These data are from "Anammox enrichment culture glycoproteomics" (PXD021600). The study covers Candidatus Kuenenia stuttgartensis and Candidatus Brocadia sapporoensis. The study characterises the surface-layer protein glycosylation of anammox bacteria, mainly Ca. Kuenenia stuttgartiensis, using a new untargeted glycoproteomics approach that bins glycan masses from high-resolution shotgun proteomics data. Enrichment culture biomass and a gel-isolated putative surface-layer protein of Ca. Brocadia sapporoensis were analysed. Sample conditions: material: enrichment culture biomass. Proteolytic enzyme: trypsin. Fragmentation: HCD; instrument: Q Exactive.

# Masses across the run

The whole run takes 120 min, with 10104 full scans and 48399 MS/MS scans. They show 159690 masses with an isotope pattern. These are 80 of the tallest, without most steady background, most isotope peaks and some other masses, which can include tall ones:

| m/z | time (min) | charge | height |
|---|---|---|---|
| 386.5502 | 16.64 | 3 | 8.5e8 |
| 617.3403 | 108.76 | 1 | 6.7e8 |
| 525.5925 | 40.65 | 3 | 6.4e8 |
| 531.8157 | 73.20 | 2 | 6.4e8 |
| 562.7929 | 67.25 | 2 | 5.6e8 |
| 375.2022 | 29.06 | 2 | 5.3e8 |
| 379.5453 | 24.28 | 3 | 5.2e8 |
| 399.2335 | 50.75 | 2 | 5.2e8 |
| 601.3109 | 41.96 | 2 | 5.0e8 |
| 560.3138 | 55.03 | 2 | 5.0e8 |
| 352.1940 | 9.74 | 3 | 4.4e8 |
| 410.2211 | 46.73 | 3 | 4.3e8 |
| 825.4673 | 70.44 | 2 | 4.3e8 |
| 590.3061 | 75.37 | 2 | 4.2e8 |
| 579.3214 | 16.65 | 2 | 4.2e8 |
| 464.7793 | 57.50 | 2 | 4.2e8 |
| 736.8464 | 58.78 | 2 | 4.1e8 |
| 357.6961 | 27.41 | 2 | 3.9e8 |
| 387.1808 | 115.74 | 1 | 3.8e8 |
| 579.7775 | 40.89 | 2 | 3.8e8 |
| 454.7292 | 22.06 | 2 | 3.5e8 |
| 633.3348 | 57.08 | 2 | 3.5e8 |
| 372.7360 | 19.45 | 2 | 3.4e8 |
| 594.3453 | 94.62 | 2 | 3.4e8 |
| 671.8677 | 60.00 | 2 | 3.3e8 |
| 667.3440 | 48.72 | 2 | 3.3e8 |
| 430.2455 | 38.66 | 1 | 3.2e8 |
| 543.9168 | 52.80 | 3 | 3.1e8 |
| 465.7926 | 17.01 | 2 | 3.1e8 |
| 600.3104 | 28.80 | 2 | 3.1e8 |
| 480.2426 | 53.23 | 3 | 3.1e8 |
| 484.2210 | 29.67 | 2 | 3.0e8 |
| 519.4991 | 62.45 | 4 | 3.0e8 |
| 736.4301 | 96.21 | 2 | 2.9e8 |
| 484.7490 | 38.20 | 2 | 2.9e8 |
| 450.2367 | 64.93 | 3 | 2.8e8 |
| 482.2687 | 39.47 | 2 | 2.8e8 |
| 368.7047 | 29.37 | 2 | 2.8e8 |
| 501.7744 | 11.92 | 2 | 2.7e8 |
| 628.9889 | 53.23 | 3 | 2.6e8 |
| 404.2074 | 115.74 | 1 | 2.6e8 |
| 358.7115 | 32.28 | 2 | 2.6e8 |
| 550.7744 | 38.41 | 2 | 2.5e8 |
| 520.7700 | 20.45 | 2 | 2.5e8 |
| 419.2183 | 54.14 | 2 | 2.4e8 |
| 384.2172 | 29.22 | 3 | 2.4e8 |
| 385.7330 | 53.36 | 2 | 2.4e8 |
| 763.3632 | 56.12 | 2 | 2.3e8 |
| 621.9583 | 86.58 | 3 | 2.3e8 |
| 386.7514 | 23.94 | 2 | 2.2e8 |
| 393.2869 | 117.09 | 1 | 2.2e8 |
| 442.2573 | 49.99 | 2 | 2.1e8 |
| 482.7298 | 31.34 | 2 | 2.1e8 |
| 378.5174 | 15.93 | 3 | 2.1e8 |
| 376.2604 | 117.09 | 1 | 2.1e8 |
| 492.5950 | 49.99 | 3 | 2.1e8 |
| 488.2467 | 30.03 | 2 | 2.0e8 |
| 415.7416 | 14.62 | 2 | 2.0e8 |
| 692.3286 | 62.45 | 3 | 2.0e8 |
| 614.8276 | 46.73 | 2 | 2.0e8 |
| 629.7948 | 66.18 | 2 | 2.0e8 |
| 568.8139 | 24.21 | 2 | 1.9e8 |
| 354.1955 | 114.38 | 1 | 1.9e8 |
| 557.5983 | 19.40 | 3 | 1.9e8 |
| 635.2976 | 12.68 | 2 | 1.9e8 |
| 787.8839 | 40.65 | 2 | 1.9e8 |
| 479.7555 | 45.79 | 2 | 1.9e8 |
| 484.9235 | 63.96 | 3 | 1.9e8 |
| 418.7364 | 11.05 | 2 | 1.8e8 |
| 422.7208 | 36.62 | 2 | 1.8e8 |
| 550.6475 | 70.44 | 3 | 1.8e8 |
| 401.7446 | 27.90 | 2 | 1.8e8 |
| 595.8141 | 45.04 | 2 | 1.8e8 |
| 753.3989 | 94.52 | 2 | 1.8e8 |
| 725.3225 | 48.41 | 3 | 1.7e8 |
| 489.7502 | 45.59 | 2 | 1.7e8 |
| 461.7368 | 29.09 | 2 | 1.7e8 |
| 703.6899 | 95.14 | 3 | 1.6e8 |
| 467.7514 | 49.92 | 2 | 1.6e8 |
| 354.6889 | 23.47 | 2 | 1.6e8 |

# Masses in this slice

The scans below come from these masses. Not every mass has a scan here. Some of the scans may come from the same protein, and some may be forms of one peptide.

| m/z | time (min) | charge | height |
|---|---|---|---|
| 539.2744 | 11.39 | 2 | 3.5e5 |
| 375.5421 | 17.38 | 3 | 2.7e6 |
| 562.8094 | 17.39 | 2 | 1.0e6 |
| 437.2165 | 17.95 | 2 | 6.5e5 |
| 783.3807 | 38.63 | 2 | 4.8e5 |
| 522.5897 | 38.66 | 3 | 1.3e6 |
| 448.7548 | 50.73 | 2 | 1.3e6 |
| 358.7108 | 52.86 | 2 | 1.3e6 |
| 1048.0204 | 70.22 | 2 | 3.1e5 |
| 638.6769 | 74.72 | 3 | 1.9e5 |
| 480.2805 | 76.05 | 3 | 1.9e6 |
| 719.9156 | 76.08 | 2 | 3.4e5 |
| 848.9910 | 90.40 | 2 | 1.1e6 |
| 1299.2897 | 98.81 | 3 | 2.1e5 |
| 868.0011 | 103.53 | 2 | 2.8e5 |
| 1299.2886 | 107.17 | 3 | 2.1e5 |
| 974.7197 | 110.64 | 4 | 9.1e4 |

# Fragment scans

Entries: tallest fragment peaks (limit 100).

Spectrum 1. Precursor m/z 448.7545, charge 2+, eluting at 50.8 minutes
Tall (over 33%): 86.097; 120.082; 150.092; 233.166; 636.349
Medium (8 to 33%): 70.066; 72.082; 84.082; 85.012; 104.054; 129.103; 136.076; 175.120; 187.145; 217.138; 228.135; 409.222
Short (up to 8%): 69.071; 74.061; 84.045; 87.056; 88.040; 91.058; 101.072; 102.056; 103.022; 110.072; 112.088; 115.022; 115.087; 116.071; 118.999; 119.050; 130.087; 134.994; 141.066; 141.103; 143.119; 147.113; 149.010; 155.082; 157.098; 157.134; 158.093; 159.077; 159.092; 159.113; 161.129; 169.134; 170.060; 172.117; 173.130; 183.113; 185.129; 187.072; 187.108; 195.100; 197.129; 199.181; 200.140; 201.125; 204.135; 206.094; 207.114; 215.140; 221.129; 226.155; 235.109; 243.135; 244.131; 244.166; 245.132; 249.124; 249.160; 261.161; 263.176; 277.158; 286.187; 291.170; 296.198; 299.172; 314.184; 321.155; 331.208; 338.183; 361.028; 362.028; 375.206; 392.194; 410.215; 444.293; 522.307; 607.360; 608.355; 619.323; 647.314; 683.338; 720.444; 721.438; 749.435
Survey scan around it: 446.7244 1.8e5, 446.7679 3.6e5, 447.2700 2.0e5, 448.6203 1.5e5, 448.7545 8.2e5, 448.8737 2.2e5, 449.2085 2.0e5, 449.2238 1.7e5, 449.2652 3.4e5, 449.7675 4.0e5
Peak annotations: [(175.12, "y1 +R"), (338.18, "y2 +Y"), (409.22, "y3 +A"), (522.31, "y4 +I"), (636.35, "y5 +N"), (749.44, "y6 +I"), (261.16, "b2 +FI"), (375.21, "b3 +N"), (158.09, "y1-NH3"), (321.16, "y2-NH3"), (392.19, "y3-NH3"), (619.32, "y5-NH3"), (233.17, "a2"), (157.13, "IA-CO internal"), (185.13, "IA internal"), (200.14, "IN-CO internal"), (207.11, "AY-CO internal"), (228.14, "IN internal"), (235.11, "AY internal"), (299.17, "NIA internal"), (86.10, "imm. L/I"), (87.06, "imm. N"), (112.09, "imm. R-NH3"), (120.08, "imm. F"), (136.08, "imm. Y")]
Suggested sequence: FINIAYR
Conf.: 0.99
Source protein: Putative gluconeogenesis factor (KsCSTR_28560, A0A2C9CKJ5, Kuenenia stuttgartiensis)

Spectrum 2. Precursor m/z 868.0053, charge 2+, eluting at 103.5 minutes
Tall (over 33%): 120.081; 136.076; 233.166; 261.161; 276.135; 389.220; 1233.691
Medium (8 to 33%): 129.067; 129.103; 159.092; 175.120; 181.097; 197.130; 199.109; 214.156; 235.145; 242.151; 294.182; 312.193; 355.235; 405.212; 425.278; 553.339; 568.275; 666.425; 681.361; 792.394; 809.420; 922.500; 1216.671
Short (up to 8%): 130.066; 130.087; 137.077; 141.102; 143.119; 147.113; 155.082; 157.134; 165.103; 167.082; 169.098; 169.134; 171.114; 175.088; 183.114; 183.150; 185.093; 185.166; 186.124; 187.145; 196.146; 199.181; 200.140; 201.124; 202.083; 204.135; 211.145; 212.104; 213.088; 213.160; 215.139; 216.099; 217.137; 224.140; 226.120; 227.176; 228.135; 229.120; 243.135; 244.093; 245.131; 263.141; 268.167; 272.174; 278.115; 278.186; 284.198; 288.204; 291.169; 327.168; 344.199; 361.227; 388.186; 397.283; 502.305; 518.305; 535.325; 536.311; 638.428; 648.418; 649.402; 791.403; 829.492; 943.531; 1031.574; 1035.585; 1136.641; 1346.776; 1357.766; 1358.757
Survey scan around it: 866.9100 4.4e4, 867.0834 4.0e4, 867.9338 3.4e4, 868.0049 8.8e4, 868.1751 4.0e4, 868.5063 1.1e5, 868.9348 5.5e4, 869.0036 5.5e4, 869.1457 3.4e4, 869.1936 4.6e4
Peak annotations: [(147.11, "y1 +K"), (204.14, "y2 +G"), (291.17, "y3 +S"), (405.21, "y4 +N"), (568.28, "y5 +Y"), (681.36, "y6 +L"), (809.42, "y7 +Q"), (922.50, "y8 +L"), (1035.59, "y9 +I"), (518.31, "y9^2+"), (1136.64, "y10 +T"), (1233.69, "y11 +P"), (1346.78, "y12 +I"), (261.16, "b2 +IF"), (389.22, "b3 +Q"), (502.31, "b4 +I"), (129.10, "y1-H2O"), (130.09, "y1-NH3"), (186.12, "y2-H2O"), (388.19, "y4-NH3"), (791.40, "y7-H2O"), (792.39, "y7-NH3"), (1216.67, "y11-NH3"), (233.17, "a2"), (361.23, "a3"), (171.11, "PT-CO internal"), (181.10, "PT-H2O internal"), (183.15, "IP-CO internal"), (187.15, "TI-CO internal"), (197.13, "TI-H2O internal"), (199.11, "PT internal"), (199.18, "IL-CO internal"), (202.08, "NS internal"), (211.15, "IP internal"), (214.16, "QI-CO internal"), (215.14, "TI internal"), (227.18, "IL internal"), (242.15, "QI internal"), (276.14, "FQ internal"), (278.12, "YN internal"), (294.18, "IPT-H2O internal"), (312.19, "IPT internal"), (355.24, "ILQ internal"), (425.28, "IPTI internal"), (553.34, "PTILQ internal"), (666.43, "PTILQL internal"), (120.08, "imm. F"), (136.08, "imm. Y")]
Suggested sequence: IFQIPTILQLYNSGK
Conf.: 0.90
Source protein: Putative gluconeogenesis factor (KsCSTR_28560, A0A2C9CKJ5, Kuenenia stuttgartiensis)

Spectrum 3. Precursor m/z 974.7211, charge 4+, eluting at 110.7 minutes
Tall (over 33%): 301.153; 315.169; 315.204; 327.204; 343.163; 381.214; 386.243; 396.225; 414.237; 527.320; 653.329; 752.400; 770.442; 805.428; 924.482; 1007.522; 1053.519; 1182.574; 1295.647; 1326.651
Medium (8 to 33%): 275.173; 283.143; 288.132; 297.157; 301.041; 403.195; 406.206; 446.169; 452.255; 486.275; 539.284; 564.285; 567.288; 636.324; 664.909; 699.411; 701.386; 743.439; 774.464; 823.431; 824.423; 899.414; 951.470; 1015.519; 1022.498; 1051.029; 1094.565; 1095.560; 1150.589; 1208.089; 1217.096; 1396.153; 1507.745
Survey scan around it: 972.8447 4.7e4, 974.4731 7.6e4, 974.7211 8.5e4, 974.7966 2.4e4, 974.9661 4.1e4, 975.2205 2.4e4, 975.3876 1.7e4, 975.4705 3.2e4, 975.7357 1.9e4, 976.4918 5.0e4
Peak annotations: [(1053.52, "y10"), (301.15, "y3-H2O")]
Suggested sequence: VGSISSLFTQGTLEATNNEFDFAIQGN(deam)GFFVLNGGDK
Conf.: 0.35
Alternative assignments: VGSISSLFTQGTLEATNN(deam)EFDFAIQGNGFFVLNGGDK [0.05]; VGSISSLFTQGTLEATN(deam)NEFDFAIQGNGFFVLNGGDK [0.05]
Source protein: Flagellar hook protein FlgE (KsCSTR_39610, A0A6G7GUQ1, Kuenenia stuttgartiensis), if the peptide is right

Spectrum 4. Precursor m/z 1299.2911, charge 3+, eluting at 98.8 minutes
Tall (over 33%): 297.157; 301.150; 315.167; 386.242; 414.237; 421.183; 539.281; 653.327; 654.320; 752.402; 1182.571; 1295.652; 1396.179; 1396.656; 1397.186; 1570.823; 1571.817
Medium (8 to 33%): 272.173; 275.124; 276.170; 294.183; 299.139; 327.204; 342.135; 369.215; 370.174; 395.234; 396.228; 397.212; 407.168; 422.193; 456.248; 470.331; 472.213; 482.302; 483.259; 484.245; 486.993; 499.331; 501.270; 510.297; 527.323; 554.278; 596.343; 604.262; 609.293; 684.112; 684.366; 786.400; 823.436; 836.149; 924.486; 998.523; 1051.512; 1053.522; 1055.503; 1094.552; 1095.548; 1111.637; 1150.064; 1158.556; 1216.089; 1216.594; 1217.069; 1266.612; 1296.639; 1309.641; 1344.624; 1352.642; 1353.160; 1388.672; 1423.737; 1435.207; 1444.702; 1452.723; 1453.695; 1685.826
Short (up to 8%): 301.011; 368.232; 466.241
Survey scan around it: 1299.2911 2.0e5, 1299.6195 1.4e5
Peak annotations: [(1053.52, "y10"), (1352.64, "y13 +QGN"), (301.15, "y3-H2O"), (472.21, "y5-H2O"), (684.37, "y7-H2O")]
Suggested sequence: VGSISSLFTQGTLEATNN(deam)EFDFAIQGNGFFVLNGGDK
Conf.: 0.20
Alternative assignments: VGSISSLFTQGTLEATN(deam)NEFDFAIQGNGFFVLNGGDK [0.20]; M(ox)KMTGSVMYGISFLC(cam)ILAIANLSDVC(cam)AEETRENR [0.10]; VGSISSLFTQGTLEATNNEFDFAIQGN(deam)GFFVLNGGDK [0.10]
Source protein: Flagellar hook protein FlgE (KsCSTR_39610, A0A6G7GUQ1, Kuenenia stuttgartiensis), if the peptide is right

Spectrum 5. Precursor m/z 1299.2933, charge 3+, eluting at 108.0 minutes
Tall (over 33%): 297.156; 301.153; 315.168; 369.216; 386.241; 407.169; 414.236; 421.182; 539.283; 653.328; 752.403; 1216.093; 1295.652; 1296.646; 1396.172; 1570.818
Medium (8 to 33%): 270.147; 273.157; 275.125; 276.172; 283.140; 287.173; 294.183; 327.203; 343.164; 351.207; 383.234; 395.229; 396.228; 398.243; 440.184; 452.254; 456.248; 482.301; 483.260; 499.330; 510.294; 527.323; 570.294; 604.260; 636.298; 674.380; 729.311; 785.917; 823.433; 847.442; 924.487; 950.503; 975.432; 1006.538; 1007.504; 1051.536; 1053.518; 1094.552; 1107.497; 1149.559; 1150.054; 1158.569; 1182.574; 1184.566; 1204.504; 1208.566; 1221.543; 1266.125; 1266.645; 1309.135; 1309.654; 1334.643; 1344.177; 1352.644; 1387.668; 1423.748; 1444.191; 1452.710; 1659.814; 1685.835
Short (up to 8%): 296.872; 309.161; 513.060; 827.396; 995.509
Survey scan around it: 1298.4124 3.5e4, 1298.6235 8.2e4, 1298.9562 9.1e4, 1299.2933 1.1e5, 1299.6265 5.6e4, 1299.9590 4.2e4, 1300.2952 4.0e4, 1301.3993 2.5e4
Peak annotations: [(1053.52, "y10"), (1352.64, "y13 +QGN"), (301.15, "y3-H2O"), (1149.56, "y11-H2O"), (1334.64, "y13-H2O")]
Suggested sequence: VGSISSLFTQGTLEATNN(deam)EFDFAIQGNGFFVLNGGDK
Conf.: 0.25
Alternative assignments: VGSISSLFTQGTLEATN(deam)NEFDFAIQGNGFFVLNGGDK [0.20]; MKMTGSVM(ox)YGISFLC(cam)ILAIANLSDVC(cam)AEETRENR [0.05]; VGSISSLFTQGTLEATNNEFDFAIQGNGFFVLNGGDK selected as M+1 [0.05]
Source protein: Flagellar hook protein FlgE (KsCSTR_39610, A0A6G7GUQ1, Kuenenia stuttgartiensis), if the peptide is right

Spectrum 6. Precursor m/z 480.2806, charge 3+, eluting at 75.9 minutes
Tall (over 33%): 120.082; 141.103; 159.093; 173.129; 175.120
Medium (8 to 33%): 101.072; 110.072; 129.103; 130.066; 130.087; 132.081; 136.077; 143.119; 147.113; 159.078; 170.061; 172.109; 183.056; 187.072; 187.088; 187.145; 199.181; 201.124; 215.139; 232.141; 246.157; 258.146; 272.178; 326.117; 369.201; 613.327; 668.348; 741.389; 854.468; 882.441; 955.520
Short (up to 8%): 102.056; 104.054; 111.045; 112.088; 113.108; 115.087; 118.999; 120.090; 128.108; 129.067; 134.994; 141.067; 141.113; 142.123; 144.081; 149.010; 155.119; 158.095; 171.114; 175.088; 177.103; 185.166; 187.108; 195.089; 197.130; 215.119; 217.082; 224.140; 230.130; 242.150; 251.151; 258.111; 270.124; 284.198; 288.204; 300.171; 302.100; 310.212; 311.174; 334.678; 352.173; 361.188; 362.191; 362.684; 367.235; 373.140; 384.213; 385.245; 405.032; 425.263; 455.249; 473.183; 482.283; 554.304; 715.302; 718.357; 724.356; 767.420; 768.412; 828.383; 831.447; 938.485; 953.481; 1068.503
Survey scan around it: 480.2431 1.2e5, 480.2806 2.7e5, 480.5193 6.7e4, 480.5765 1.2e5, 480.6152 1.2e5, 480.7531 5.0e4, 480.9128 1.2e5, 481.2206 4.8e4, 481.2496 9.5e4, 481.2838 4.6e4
Peak annotations: [(175.12, "y1 +R"), (232.14, "y2 +G"), (369.20, "y3 +H"), (482.28, "y4 +L"), (613.33, "y5 +M"), (741.39, "y6 +Q"), (854.47, "y7 +I"), (955.52, "y8 +T"), (201.12, "b2 +SL"), (258.15, "b3 +G"), (158.10, "y1-NH3"), (352.17, "y3-NH3"), (724.36, "y6-NH3"), (362.68, "y6-NH3^2+"), (938.49, "y8-NH3"), (173.13, "a2"), (284.20, "LGL internal"), (385.25, "GLIT internal"), (101.07, "imm. Q"), (104.05, "imm. M"), (110.07, "imm. H"), (112.09, "imm. R-NH3")]
Suggested sequence: SLGLITIQMLHGR
Conf.: 0.99
Source protein: Putative gluconeogenesis factor (KsCSTR_28560, A0A2C9CKJ5, Kuenenia stuttgartiensis)
Likely co-fragmented peptide: LWADADVNEHLR, 3+, precursor 480.24. Ions: y2 288.20, b2 300.17, y3 425.26, y4 554.30, y5 668.35, y6 767.42, y7 882.44, y8 953.48

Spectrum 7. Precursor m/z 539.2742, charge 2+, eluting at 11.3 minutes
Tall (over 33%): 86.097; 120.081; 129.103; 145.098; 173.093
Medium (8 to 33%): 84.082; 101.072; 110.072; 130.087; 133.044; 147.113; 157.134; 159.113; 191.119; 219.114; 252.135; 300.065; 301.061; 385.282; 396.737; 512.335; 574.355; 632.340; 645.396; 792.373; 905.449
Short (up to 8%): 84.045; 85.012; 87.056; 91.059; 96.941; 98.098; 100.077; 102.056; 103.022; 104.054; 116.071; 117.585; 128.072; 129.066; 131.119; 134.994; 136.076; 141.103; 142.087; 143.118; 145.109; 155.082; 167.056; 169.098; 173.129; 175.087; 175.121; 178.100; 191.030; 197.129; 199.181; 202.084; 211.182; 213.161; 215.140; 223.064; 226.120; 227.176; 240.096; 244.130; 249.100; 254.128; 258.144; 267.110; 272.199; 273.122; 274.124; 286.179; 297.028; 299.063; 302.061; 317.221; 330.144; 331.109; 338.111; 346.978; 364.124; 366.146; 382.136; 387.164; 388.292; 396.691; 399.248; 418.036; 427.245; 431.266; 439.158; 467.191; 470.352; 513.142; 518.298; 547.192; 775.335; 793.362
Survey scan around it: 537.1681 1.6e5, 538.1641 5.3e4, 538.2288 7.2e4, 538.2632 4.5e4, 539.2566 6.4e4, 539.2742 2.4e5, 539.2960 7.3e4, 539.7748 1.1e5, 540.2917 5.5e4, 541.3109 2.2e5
Peak annotations: [(147.11, "y1 +K"), (317.22, "y3 +AV"), (431.27, "y4 +N"), (518.30, "y5 +S"), (632.34, "y6 +N"), (792.37, "y7 +C(cam)"), (396.69, "y7^2+"), (905.45, "y8 +I"), (173.09, "b2 +TA"), (286.18, "b3 +I"), (129.10, "y1-H2O"), (130.09, "y1-NH3"), (155.08, "b2-H2O"), (145.10, "a2"), (273.12, "SNA internal"), (387.16, "NSNA internal"), (84.08, "imm. K-NH3"), (86.10, "imm. L/I"), (87.06, "imm. N"), (133.04, "imm. C(cam)")]
Suggested sequence: TAIC(cam)NSNAVK
Conf.: 0.99
Source protein: Putative gluconeogenesis factor (KsCSTR_28560, A0A2C9CKJ5, Kuenenia stuttgartiensis)

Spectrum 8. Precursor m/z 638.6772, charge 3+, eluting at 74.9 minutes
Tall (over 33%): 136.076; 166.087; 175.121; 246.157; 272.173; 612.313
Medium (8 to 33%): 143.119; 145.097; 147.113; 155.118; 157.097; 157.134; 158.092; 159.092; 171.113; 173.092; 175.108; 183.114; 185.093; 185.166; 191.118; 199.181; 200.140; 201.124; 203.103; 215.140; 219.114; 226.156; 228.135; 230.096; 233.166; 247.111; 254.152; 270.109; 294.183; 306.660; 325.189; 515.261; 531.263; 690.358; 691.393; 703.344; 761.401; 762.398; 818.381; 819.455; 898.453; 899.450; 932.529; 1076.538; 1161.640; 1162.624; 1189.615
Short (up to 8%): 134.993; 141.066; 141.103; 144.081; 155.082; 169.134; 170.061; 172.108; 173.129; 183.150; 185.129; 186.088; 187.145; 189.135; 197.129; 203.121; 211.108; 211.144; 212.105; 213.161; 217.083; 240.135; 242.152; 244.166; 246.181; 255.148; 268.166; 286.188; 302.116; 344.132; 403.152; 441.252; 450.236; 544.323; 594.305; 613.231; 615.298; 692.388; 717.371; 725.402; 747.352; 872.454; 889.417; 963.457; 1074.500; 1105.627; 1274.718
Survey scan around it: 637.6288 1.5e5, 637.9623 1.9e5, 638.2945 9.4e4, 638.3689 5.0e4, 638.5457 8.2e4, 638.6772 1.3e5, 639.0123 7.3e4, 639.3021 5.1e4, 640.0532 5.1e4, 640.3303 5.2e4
Peak annotations: [(175.12, "y1 +R"), (246.16, "y2 +A"), (515.26, "y5 +PGD"), (612.31, "y6 +P"), (306.66, "y6^2+"), (725.40, "y7 +L"), (872.45, "b8"), (1076.54, "b10 +FG"), (1189.62, "b11 +I"), (158.09, "y1-NH3"), (594.31, "y6-H2O"), (691.39, "b13-H2O^2+")]
Suggested sequence: SSGILREEFGILPPGDAR
Conf.: 0.90
Source protein: Putative gluconeogenesis factor (KsCSTR_28560, A0A2C9CKJ5, Kuenenia stuttgartiensis)
Likely co-fragmented peptide: TTANADFDFFK, 2+, precursor 638.80. Ions: y1 147.11, b2 203.10, y2 294.18, y3 441.25, y5 703.34, y6 818.38, y7 889.42, y9 1074.50

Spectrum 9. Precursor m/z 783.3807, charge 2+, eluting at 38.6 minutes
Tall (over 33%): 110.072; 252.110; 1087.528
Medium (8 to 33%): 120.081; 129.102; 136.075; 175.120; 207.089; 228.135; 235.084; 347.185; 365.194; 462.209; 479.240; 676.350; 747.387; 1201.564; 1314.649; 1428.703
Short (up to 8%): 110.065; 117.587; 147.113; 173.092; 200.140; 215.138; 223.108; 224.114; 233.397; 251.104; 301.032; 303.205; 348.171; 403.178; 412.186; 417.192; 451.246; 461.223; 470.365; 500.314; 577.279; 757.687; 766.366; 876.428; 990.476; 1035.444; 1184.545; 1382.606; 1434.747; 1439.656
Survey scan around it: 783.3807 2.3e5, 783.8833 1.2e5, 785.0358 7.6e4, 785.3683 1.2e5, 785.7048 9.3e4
Peak annotations: [(175.12, "y1 +R"), (577.28, "y5"), (676.35, "y6 +V"), (747.39, "y7 +A"), (876.43, "y8 +E"), (990.48, "y9 +N"), (1087.53, "y10 +P"), (1201.56, "y11 +N"), (1314.65, "y12 +L"), (1428.70, "y13 +N"), (252.11, "b2 +HN"), (365.19, "b3 +L"), (479.24, "b4 +N"), (1184.55, "y11-NH3"), (235.08, "b2-NH3"), (347.19, "b3-H2O"), (348.17, "b3-NH3"), (461.22, "b4-H2O"), (462.21, "b4-NH3"), (224.11, "a2"), (451.25, "a4"), (200.14, "NL-CO internal"), (228.14, "NL internal"), (412.19, "PNEA internal"), (110.07, "imm. H")]
Suggested sequence: HNLNPNEAVMVGDR
Conf.: 0.99
Source protein: Putative gluconeogenesis factor (KsCSTR_28560, A0A2C9CKJ5, Kuenenia stuttgartiensis)

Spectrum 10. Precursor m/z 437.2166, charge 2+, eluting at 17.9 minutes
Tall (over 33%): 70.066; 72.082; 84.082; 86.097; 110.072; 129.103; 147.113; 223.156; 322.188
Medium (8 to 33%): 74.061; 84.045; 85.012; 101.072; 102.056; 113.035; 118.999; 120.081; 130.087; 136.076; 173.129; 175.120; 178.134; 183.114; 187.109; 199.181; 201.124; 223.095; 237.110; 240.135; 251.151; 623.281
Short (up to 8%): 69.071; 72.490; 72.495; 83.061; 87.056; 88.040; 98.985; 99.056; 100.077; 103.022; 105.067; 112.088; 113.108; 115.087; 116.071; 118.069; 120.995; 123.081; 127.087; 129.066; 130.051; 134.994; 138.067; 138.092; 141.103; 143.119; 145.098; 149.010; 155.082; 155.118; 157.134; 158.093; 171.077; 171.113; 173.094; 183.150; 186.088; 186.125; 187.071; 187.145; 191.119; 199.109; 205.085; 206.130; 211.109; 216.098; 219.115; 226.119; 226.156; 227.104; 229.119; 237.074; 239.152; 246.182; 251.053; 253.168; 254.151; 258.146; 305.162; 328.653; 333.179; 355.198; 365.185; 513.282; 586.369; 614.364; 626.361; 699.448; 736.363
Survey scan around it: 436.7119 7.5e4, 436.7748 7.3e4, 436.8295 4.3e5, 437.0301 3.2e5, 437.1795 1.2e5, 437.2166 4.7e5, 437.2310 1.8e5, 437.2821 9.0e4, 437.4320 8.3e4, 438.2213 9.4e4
Peak annotations: [(175.12, "y1 +R"), (322.19, "y2 +F"), (623.28, "y5 +GED"), (736.36, "y6 +I"), (251.15, "b2 +HI"), (219.12, "b4^2+ +GE"), (158.09, "y1-NH3"), (305.16, "y2-NH3"), (223.16, "a2"), (84.05, "imm. E-H2O"), (86.10, "imm. L/I"), (88.04, "imm. D"), (102.06, "imm. E"), (110.07, "imm. H"), (112.09, "imm. R-NH3"), (120.08, "imm. F")]
Suggested sequence: HIGEDFR
Conf.: 0.95
Source protein: Translational regulator CsrA (csrA, Q1Q2S1, Kuenenia stuttgartiensis)

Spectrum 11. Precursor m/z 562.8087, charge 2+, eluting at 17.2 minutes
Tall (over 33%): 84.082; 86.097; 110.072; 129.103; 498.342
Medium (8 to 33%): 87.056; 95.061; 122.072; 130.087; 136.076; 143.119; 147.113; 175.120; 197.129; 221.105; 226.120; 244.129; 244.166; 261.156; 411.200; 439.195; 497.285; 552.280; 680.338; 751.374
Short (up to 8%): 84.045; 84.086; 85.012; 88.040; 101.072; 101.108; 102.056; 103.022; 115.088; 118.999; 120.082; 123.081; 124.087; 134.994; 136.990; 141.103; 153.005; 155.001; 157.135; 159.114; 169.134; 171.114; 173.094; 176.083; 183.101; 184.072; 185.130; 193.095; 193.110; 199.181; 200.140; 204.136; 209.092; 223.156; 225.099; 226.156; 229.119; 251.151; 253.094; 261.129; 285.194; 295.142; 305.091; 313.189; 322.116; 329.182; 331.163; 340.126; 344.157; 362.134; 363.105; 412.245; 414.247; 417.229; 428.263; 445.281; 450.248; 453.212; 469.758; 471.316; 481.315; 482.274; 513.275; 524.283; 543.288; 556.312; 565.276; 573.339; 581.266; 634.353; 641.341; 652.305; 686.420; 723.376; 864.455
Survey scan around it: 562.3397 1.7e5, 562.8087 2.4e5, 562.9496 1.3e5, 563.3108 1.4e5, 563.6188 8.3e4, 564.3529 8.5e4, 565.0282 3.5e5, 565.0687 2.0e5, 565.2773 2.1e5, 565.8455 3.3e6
Peak annotations: [(147.11, "y1 +K"), (261.16, "y2 +N"), (445.28, "y4 +AI"), (573.34, "y5 +Q"), (686.42, "y6 +I"), (412.25, "y7^2+ +H"), (469.76, "y8^2+ +D"), (513.28, "y9^2+ +S"), (439.20, "b4"), (552.28, "b5 +I"), (680.34, "b6 +Q"), (751.37, "b7 +A"), (864.46, "b8 +I"), (129.10, "y1-H2O"), (130.09, "y1-NH3"), (244.13, "y2-NH3"), (556.31, "y5-NH3"), (159.11, "a2"), (411.20, "a4"), (524.28, "a5"), (313.19, "IQA internal"), (322.12, "SDH-H2O internal"), (340.13, "SDH internal"), (450.25, "HIQA internal"), (453.21, "SDHI internal"), (84.05, "imm. Q-NH3"), (84.08, "imm. K-NH3"), (86.10, "imm. L/I"), (87.06, "imm. N"), (88.04, "imm. D"), (101.07, "imm. Q"), (101.11, "imm. K"), (110.07, "imm. H")]
Suggested sequence: VSDHIQAINK
Conf.: 0.99
Source protein: Putative gluconeogenesis factor (KsCSTR_28560, A0A2C9CKJ5, Kuenenia stuttgartiensis)

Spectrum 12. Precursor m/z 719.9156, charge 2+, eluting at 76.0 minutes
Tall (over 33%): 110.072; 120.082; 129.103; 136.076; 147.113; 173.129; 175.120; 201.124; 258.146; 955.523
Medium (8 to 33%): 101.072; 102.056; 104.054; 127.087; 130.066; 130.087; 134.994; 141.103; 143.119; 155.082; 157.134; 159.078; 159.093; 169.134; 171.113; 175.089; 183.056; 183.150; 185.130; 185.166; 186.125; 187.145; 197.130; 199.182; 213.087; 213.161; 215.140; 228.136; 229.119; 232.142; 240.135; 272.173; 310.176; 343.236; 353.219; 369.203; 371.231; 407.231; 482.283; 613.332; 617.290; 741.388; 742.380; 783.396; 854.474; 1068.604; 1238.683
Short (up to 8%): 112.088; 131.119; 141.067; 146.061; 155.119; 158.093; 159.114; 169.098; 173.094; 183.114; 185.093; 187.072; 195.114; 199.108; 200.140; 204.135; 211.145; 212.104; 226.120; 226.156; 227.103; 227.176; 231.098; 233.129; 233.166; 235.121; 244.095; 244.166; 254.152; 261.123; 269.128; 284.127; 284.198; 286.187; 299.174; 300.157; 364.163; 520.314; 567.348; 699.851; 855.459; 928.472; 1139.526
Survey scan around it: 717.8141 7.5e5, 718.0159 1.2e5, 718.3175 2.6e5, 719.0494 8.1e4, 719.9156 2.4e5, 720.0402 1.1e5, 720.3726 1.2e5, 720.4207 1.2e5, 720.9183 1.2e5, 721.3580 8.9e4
The same neutral mass as scan 6, in a different charge state and at about the same time. Shared peaks include scan 6's y1, y2, y3, y4, y5, y6, y7 and y8.
Peak annotations: [(175.12, "y1 +R"), (232.14, "y2 +G"), (369.20, "y3 +H"), (482.28, "y4 +L"), (613.33, "y5 +M"), (741.39, "y6 +Q"), (854.47, "y7 +I"), (955.52, "y8 +T"), (1068.60, "y9 +I"), (201.12, "b2 +SL"), (258.15, "b3 +G"), (371.23, "b4 +L"), (158.09, "y1-NH3"), (183.11, "b2-H2O"), (240.14, "b3-H2O"), (353.22, "b4-H2O"), (567.35, "b6-H2O"), (173.13, "a2"), (343.24, "a4"), (284.20, "LGL internal"), (101.07, "imm. Q"), (104.05, "imm. M"), (110.07, "imm. H"), (112.09, "imm. R-NH3")]
Suggested sequence: SLGLITIQMLHGR
Conf.: 0.99
Source protein: Putative gluconeogenesis factor (KsCSTR_28560, A0A2C9CKJ5, Kuenenia stuttgartiensis)

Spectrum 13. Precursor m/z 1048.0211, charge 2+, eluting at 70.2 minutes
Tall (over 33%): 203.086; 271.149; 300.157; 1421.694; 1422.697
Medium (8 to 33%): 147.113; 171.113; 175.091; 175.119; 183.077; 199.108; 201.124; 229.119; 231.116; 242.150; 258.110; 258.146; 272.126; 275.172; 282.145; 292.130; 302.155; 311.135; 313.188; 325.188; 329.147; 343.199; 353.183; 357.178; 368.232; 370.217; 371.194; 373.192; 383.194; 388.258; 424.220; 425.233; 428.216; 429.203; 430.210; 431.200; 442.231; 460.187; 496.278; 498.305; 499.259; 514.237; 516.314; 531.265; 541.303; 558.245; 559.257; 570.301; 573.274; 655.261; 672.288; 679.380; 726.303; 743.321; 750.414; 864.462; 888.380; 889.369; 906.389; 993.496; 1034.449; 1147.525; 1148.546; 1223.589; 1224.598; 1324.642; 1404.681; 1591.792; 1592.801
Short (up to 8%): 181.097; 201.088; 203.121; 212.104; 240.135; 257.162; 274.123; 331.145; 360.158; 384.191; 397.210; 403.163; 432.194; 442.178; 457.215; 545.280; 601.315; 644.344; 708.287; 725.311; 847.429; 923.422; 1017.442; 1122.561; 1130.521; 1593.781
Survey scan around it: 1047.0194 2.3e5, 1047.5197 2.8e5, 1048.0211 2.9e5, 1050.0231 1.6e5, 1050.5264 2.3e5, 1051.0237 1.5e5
Peak annotations: [(147.11, "y1 +K"), (275.17, "y2 +Q"), (388.26, "y3 +L"), (516.31, "y4 +Q"), (679.38, "y5 +Y"), (750.41, "y6 +A"), (864.46, "y7 +N"), (993.50, "y8 +E"), (1122.56, "y9 +E"), (1223.59, "y10 +T"), (1324.64, "y11 +T"), (1421.69, "y12 +P"), (1591.79, "y14 +GL"), (203.09, "b2 +AM"), (302.16, "b3 +V"), (431.20, "b4 +E"), (559.26, "b6 +AG"), (257.16, "y2-H2O"), (258.15, "y2-NH3"), (498.31, "y4-H2O"), (847.43, "y7-NH3"), (1404.68, "y12-NH3"), (175.09, "a2"), (531.27, "a6"), (242.15, "AGL internal"), (258.11, "EAG internal"), (282.15, "VEA-H2O internal"), (300.16, "VEA internal"), (357.18, "VEAG internal"), (360.16, "MVE internal"), (371.19, "EAGL internal"), (429.20, "PTTE internal"), (558.25, "PTTEE internal"), (672.29, "PTTEEN internal"), (1224.60, "y10 13C"), (1422.70, "y12 13C"), (1592.80, "y14 13C")]
Suggested sequence: AMVEAGLPTTEENAYQLQK selected as M+2
Conf.: 0.99
Source protein: Putative gluconeogenesis factor (KsCSTR_28560, A0A2C9CKJ5, Kuenenia stuttgartiensis)

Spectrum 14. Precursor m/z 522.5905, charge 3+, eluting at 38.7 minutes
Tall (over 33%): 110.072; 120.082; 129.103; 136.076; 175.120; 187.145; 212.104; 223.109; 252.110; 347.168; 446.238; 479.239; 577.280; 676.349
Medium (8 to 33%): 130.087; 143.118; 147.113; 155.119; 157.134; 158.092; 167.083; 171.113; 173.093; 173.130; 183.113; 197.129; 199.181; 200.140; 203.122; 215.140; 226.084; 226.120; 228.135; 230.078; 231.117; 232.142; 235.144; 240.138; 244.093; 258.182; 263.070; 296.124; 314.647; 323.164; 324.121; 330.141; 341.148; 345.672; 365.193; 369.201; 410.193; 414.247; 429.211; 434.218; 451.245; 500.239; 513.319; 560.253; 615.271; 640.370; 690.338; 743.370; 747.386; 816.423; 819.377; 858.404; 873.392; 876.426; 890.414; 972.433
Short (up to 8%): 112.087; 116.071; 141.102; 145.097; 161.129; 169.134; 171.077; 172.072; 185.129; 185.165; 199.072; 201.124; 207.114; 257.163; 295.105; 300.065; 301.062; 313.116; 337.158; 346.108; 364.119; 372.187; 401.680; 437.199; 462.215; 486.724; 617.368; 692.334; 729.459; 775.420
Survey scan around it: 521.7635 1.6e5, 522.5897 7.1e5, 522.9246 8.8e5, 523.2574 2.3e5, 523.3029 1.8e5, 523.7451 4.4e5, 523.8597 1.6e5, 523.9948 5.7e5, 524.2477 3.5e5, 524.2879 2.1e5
The same neutral mass as scan 9, in a different charge state and at about the same time. The peaks in common include that scan's b2, b3, b4, y1, y5, y6, y7 and y8.
Peak annotations: [(175.12, "y1 +R"), (347.17, "y3 +GD"), (446.24, "y4 +V"), (577.28, "y5 +M"), (676.35, "y6 +V"), (747.39, "y7 +A"), (876.43, "y8 +E"), (252.11, "b2 +HN"), (365.19, "b3 +L"), (479.24, "b4 +N"), (690.34, "b6 +PN"), (345.67, "b6^2+"), (819.38, "b7 +E"), (410.19, "b7^2+"), (890.41, "b8 +A"), (158.09, "y1-NH3"), (330.14, "y3-NH3"), (429.21, "y4-NH3"), (560.25, "y5-NH3"), (462.22, "b4-NH3"), (231.12, "b4-H2O^2+"), (337.16, "b6-NH3^2+"), (401.68, "b7-NH3^2+"), (873.39, "b8-NH3"), (437.20, "b8-NH3^2+"), (451.25, "a4"), (143.12, "AV-CO internal"), (171.11, "AV internal"), (200.14, "NL-CO internal"), (212.10, "NP internal"), (226.08, "NE-H2O internal"), (228.14, "NL internal"), (244.09, "NE internal"), (341.15, "PNE internal"), (110.07, "imm. H"), (112.09, "imm. R-NH3")]
Suggested sequence: HNLNPNEAVMVGDR
Conf.: 0.99
Source protein: Putative gluconeogenesis factor (KsCSTR_28560, A0A2C9CKJ5, Kuenenia stuttgartiensis)

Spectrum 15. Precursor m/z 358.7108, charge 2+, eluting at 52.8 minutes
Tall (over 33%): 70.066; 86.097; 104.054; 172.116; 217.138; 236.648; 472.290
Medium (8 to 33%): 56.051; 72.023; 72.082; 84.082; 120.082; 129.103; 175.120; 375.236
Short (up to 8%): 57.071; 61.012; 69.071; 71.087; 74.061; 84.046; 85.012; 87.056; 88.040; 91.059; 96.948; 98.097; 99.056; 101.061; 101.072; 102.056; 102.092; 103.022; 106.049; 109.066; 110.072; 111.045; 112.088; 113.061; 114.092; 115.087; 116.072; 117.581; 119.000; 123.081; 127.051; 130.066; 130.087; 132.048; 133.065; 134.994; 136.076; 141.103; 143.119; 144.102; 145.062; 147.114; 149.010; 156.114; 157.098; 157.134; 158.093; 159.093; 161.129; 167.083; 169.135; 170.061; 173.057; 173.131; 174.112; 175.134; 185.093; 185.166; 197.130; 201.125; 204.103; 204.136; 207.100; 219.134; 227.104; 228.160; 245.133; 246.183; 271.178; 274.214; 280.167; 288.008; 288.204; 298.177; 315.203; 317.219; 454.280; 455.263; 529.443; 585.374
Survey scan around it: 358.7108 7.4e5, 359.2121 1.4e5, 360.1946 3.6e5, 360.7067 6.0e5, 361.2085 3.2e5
Peak annotations: none
Suggested sequence: not identified

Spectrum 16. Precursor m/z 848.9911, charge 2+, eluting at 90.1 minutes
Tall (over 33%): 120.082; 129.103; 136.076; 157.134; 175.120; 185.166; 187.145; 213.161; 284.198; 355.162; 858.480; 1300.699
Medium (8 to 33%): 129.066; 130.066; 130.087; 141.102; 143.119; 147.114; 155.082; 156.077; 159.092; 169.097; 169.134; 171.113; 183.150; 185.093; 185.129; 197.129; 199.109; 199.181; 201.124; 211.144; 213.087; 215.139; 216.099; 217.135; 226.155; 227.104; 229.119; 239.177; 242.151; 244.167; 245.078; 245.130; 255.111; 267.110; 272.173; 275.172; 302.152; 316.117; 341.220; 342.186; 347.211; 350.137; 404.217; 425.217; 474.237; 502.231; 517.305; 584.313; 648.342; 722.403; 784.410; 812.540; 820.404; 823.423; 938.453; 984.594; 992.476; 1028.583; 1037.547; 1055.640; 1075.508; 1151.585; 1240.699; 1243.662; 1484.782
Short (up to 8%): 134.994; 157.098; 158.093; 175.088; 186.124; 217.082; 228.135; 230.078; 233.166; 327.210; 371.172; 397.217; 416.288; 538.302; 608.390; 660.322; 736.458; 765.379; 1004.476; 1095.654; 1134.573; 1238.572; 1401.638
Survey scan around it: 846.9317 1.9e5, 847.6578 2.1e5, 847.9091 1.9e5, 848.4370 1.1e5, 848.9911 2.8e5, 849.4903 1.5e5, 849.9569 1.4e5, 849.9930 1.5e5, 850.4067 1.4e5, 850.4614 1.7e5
Peak annotations: [(147.11, "y1 +K"), (275.17, "y3 +GA"), (404.22, "y4 +E"), (517.31, "y5 +L"), (648.34, "y6 +M"), (858.48, "y8 +PI"), (1028.58, "y10 +GL"), (1300.70, "y14"), (213.16, "b2 +IV"), (284.20, "b3 +A"), (129.10, "y1-H2O"), (130.09, "y1-NH3"), (201.12, "y2-NH3"), (185.17, "a2"), (216.10, "GGT internal"), (228.14, "IGG internal"), (242.15, "AIG internal"), (341.22, "VAIG internal"), (342.19, "PIM internal"), (584.31, "PIMLE internal")]
Suggested sequence: IVAIGGGTGLPIMLEGAK
Conf.: 0.99
Source protein: Putative gluconeogenesis factor (KsCSTR_28560, A0A2C9CKJ5, Kuenenia stuttgartiensis)

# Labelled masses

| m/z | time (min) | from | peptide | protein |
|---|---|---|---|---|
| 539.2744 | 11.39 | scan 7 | TAIC(cam)NSNAVK | Putative gluconeogenesis factor (A0A2C9CKJ5) |
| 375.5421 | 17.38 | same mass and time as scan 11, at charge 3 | VSDHIQAINK | Putative gluconeogenesis factor (A0A2C9CKJ5) |
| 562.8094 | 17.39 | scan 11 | VSDHIQAINK | Putative gluconeogenesis factor (A0A2C9CKJ5) |
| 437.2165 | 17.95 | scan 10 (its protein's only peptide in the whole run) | HIGEDFR | csrA (rests on one peptide) |
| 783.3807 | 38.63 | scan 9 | HNLNPNEAVMVGDR | Putative gluconeogenesis factor (A0A2C9CKJ5) |
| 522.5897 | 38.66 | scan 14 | HNLNPNEAVMVGDR | Putative gluconeogenesis factor (A0A2C9CKJ5) |
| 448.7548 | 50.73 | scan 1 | FINIAYR | Putative gluconeogenesis factor (A0A2C9CKJ5) |
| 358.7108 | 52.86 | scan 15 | unknown | - |
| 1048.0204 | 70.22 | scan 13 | AMVEAGLPTTEENAYQLQK selected as M+2 | Putative gluconeogenesis factor (A0A2C9CKJ5) |
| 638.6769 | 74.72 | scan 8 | SSGILREEFGILPPGDAR | Putative gluconeogenesis factor (A0A2C9CKJ5) |
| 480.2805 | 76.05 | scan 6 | SLGLITIQMLHGR | Putative gluconeogenesis factor (A0A2C9CKJ5) |
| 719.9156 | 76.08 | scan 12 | SLGLITIQMLHGR | Putative gluconeogenesis factor (A0A2C9CKJ5) |
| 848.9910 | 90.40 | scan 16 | IVAIGGGTGLPIMLEGAK | Putative gluconeogenesis factor (A0A2C9CKJ5) |
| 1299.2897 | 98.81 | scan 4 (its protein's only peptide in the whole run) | VGSISSLFTQGTLEATNN(deam)EFDFAIQGNGFFVLNGGDK (only a guess) | Flagellar hook protein FlgE (A0A6G7GUQ1), if the peptide is right (rests on one peptide) |
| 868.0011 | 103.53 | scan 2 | IFQIPTILQLYNSGK | Putative gluconeogenesis factor (A0A2C9CKJ5) |
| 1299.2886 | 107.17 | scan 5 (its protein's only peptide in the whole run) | VGSISSLFTQGTLEATNN(deam)EFDFAIQGNGFFVLNGGDK (only a guess) | Flagellar hook protein FlgE (A0A6G7GUQ1), if the peptide is right (rests on one peptide) |
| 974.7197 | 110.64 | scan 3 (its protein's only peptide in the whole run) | VGSISSLFTQGTLEATNNEFDFAIQGN(deam)GFFVLNGGDK (only a guess) | Flagellar hook protein FlgE (A0A6G7GUQ1), if the peptide is right (rests on one peptide) |

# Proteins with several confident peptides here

- Scans 1, 2, 6, 7, 8, 9, 11, 12, 13, 14 and 16: 9 peptides of Putative gluconeogenesis factor (KsCSTR_28560, A0A2C9CKJ5, Kuenenia stuttgartiensis). These scans cover residues 32-50, 76-82, 161-174, 184-196, 216-230, 237-254, 272-289, 437-446 and 464-473 of its 565 residues.